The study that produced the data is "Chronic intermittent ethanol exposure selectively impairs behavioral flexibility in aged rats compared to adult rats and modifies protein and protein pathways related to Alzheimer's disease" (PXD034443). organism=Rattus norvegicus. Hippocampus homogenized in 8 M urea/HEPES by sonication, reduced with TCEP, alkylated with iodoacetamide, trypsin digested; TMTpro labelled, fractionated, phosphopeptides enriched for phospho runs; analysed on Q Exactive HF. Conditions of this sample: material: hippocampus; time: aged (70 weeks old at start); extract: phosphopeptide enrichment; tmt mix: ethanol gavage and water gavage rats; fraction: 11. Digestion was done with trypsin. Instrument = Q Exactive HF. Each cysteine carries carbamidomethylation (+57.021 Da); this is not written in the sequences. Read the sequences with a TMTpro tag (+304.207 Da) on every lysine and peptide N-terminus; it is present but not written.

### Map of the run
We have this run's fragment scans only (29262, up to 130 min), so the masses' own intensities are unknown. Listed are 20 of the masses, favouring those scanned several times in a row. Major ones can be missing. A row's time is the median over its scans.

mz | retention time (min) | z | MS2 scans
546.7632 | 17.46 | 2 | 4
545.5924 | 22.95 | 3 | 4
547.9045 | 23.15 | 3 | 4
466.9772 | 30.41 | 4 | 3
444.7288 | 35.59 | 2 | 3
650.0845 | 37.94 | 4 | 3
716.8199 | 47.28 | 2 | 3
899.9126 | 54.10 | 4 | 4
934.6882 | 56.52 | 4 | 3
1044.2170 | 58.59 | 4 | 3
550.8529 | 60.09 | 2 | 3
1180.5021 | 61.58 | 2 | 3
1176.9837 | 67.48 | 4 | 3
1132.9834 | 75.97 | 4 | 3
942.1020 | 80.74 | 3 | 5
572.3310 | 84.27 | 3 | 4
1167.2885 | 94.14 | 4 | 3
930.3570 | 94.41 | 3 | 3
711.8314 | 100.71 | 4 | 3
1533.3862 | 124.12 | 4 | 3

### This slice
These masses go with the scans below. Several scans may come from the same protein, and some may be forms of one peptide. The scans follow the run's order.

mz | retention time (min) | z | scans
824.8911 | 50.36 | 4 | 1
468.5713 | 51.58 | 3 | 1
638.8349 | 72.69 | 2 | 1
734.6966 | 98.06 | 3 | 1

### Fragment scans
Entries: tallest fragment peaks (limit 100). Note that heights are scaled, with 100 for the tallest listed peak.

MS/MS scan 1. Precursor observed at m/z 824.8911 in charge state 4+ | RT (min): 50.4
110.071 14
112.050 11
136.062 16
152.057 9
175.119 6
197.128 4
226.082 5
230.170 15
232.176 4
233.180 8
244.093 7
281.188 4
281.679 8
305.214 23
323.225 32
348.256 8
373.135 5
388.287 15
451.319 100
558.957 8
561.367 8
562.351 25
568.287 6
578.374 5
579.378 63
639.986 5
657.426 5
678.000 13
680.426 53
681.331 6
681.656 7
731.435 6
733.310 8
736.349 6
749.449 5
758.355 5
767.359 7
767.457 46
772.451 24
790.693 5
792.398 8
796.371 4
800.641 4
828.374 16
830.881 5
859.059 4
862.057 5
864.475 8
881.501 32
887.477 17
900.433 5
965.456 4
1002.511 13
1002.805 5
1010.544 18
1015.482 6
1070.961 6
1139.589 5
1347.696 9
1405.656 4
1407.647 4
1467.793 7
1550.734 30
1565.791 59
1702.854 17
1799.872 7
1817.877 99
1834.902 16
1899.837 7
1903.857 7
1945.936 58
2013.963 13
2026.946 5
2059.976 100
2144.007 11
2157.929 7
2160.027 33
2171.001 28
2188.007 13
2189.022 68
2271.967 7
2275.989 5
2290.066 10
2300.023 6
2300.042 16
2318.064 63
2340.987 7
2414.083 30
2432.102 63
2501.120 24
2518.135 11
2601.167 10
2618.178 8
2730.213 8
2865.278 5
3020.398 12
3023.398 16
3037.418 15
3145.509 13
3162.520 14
Ions assigned: no assignments
Best hit: none found

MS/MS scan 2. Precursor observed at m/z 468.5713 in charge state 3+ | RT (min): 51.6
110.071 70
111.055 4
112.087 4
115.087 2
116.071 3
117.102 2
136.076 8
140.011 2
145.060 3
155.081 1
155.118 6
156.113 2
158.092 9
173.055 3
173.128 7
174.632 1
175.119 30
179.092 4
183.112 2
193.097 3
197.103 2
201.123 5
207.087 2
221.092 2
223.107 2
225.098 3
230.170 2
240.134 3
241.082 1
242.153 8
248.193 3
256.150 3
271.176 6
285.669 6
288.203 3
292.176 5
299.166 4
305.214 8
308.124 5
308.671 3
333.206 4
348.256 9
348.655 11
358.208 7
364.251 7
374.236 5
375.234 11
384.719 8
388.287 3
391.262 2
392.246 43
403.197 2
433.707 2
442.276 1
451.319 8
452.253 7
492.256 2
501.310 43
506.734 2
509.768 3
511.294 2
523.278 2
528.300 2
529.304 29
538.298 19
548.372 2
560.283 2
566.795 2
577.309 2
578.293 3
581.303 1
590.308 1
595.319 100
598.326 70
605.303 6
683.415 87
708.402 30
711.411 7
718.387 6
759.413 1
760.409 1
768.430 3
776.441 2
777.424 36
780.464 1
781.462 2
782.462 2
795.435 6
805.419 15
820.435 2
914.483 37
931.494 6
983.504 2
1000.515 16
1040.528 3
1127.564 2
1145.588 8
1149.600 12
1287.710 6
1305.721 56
Ions assigned: [(175.119, "y1"), (288.203, "y2"), (375.234, "y3"), (538.298, "y4"), (595.319, "y5"), (708.402, "y6"), (506.734, "y8++"), (392.246, "b1"), (529.304, "b2"), (348.655, "b3++"), (433.707, "b5++"), (158.092, "y1-NH3"), (271.176, "y2-NH3"), (358.208, "y3-NH3"), (577.309, "y5-H2O"), (578.293, "y5-NH3"), (777.424, "y7-H3PO4"), (914.483, "y8-H3PO4"), (511.294, "b2-H2O"), (256.150, "b2-H2O++"), (598.326, "b3-H3PO4"), (711.411, "b4-H3PO4"), (768.430, "b5-H3PO4"), (384.719, "b5-H3PO4++"), (931.494, "b6-H3PO4"), (509.768, "b7-H3PO4++"), (364.251, "a1"), (501.310, "a2"), (173.128, "int(SI-CO)"), (183.112, "int(SI-H2O)"), (193.097, "int(GY-CO)"), (201.123, "int(SI)"), (221.092, "int(GY)"), (308.124, "int(GYS)"), (110.071, "immonium H"), (112.087, "immonium R-NH3"), (136.076, "immonium Y"), (305.214, "intact tag")]
Best hit: SHS[Phospho]IGYSIR
ID confidence: 99%
Protein: TPD52 like 1 (Tpd52l1, A0A8I6G8U7)

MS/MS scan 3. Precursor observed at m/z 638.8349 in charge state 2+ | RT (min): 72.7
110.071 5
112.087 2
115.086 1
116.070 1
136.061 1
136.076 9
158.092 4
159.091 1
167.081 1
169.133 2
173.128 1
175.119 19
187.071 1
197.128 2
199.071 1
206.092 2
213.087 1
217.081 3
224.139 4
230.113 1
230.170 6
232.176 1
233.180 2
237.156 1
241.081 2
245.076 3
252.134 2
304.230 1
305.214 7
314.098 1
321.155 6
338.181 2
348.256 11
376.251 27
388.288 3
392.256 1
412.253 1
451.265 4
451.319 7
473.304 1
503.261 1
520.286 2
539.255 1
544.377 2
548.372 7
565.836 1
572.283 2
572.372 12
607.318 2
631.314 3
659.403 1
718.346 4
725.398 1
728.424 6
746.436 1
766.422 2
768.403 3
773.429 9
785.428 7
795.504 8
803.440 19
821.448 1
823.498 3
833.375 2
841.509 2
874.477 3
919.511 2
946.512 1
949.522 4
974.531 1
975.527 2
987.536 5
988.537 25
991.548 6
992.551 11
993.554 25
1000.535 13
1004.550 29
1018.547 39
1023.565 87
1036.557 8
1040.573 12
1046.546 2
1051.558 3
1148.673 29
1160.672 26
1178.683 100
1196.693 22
Ions assigned: [(175.119, "y1"), (338.181, "y2"), (451.265, "y3"), (376.251, "b1"), (473.304, "b2"), (572.372, "b3"), (659.403, "b4"), (158.092, "y1-NH3"), (321.155, "y2-NH3"), (520.286, "y4-H3PO4"), (607.318, "y5-H3PO4"), (803.440, "y7-H3PO4"), (728.424, "b5-H3PO4"), (841.509, "b6-H3PO4"), (348.256, "a1"), (544.377, "a3"), (112.087, "immonium R-NH3"), (136.076, "immonium Y"), (305.214, "intact tag")]
Best hit: APVSS[Phospho]LYR
ID confidence: 98%
Protein: Protocadherin gamma-C3 (Pcdhgc3, I6LBX8)

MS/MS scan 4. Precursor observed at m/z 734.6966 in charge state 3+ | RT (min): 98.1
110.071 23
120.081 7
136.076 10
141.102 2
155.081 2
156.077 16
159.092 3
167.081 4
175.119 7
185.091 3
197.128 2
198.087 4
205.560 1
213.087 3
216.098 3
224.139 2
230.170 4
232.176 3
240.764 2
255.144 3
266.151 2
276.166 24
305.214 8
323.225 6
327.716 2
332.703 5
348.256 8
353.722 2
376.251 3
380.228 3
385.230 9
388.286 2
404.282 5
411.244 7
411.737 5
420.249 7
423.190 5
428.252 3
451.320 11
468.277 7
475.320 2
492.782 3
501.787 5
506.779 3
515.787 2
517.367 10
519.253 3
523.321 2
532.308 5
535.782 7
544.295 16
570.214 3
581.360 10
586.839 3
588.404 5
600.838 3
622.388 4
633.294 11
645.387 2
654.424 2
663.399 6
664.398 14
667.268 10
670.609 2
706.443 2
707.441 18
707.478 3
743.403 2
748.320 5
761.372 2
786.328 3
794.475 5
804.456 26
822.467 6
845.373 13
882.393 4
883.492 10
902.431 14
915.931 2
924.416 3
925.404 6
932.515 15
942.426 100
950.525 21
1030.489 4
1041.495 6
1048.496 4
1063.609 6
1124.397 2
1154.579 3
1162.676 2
Ions assigned: [(175.119, "y1"), (276.166, "y2"), (519.253, "y4"), (633.294, "y5"), (748.320, "y6"), (845.373, "y7"), (423.190, "y7++"), (942.426, "y8"), (1041.495, "y9"), (1154.579, "y10"), (468.277, "b1"), (581.360, "b2"), (1048.496, "b6"), (924.416, "y8-H2O"), (925.404, "y8-NH3"), (664.398, "b3-H3PO4"), (822.467, "b5-H3PO4"), (902.431, "b5-H2O"), (950.525, "b6-H3PO4"), (1030.489, "b6-H2O"), (1063.609, "b7-H3PO4"), (1162.676, "b8-H3PO4"), (185.091, "int(PD-CO)"), (197.128, "int(VP)"), (198.087, "int(SQ-H2O)"), (213.087, "int(PD)"), (216.098, "int(SQ)"), (428.252, "int(SQLV)"), (570.214, "int(PDNQD)"), (667.268, "int(PPDNQD)"), (136.076, "immonium Y"), (305.214, "intact tag")]
Best hit: YLT[Phospho]ASQLVPPDNQDTR
ID confidence: 98%
Protein: Phosphatidylinositol 4-kinase alpha (Pi4ka, O08662)

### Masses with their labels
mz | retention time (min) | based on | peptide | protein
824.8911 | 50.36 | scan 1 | not assigned | -
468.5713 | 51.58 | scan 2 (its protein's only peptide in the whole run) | SHS[Phospho]IGYSIR | Tpd52l1 (rests on one peptide)
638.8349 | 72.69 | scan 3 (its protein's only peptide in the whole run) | APVSS[Phospho]LYR | Pcdhgc3 (rests on one peptide)
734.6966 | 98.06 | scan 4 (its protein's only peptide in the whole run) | YLT[Phospho]ASQLVPPDNQDTR | Pi4ka (rests on one peptide)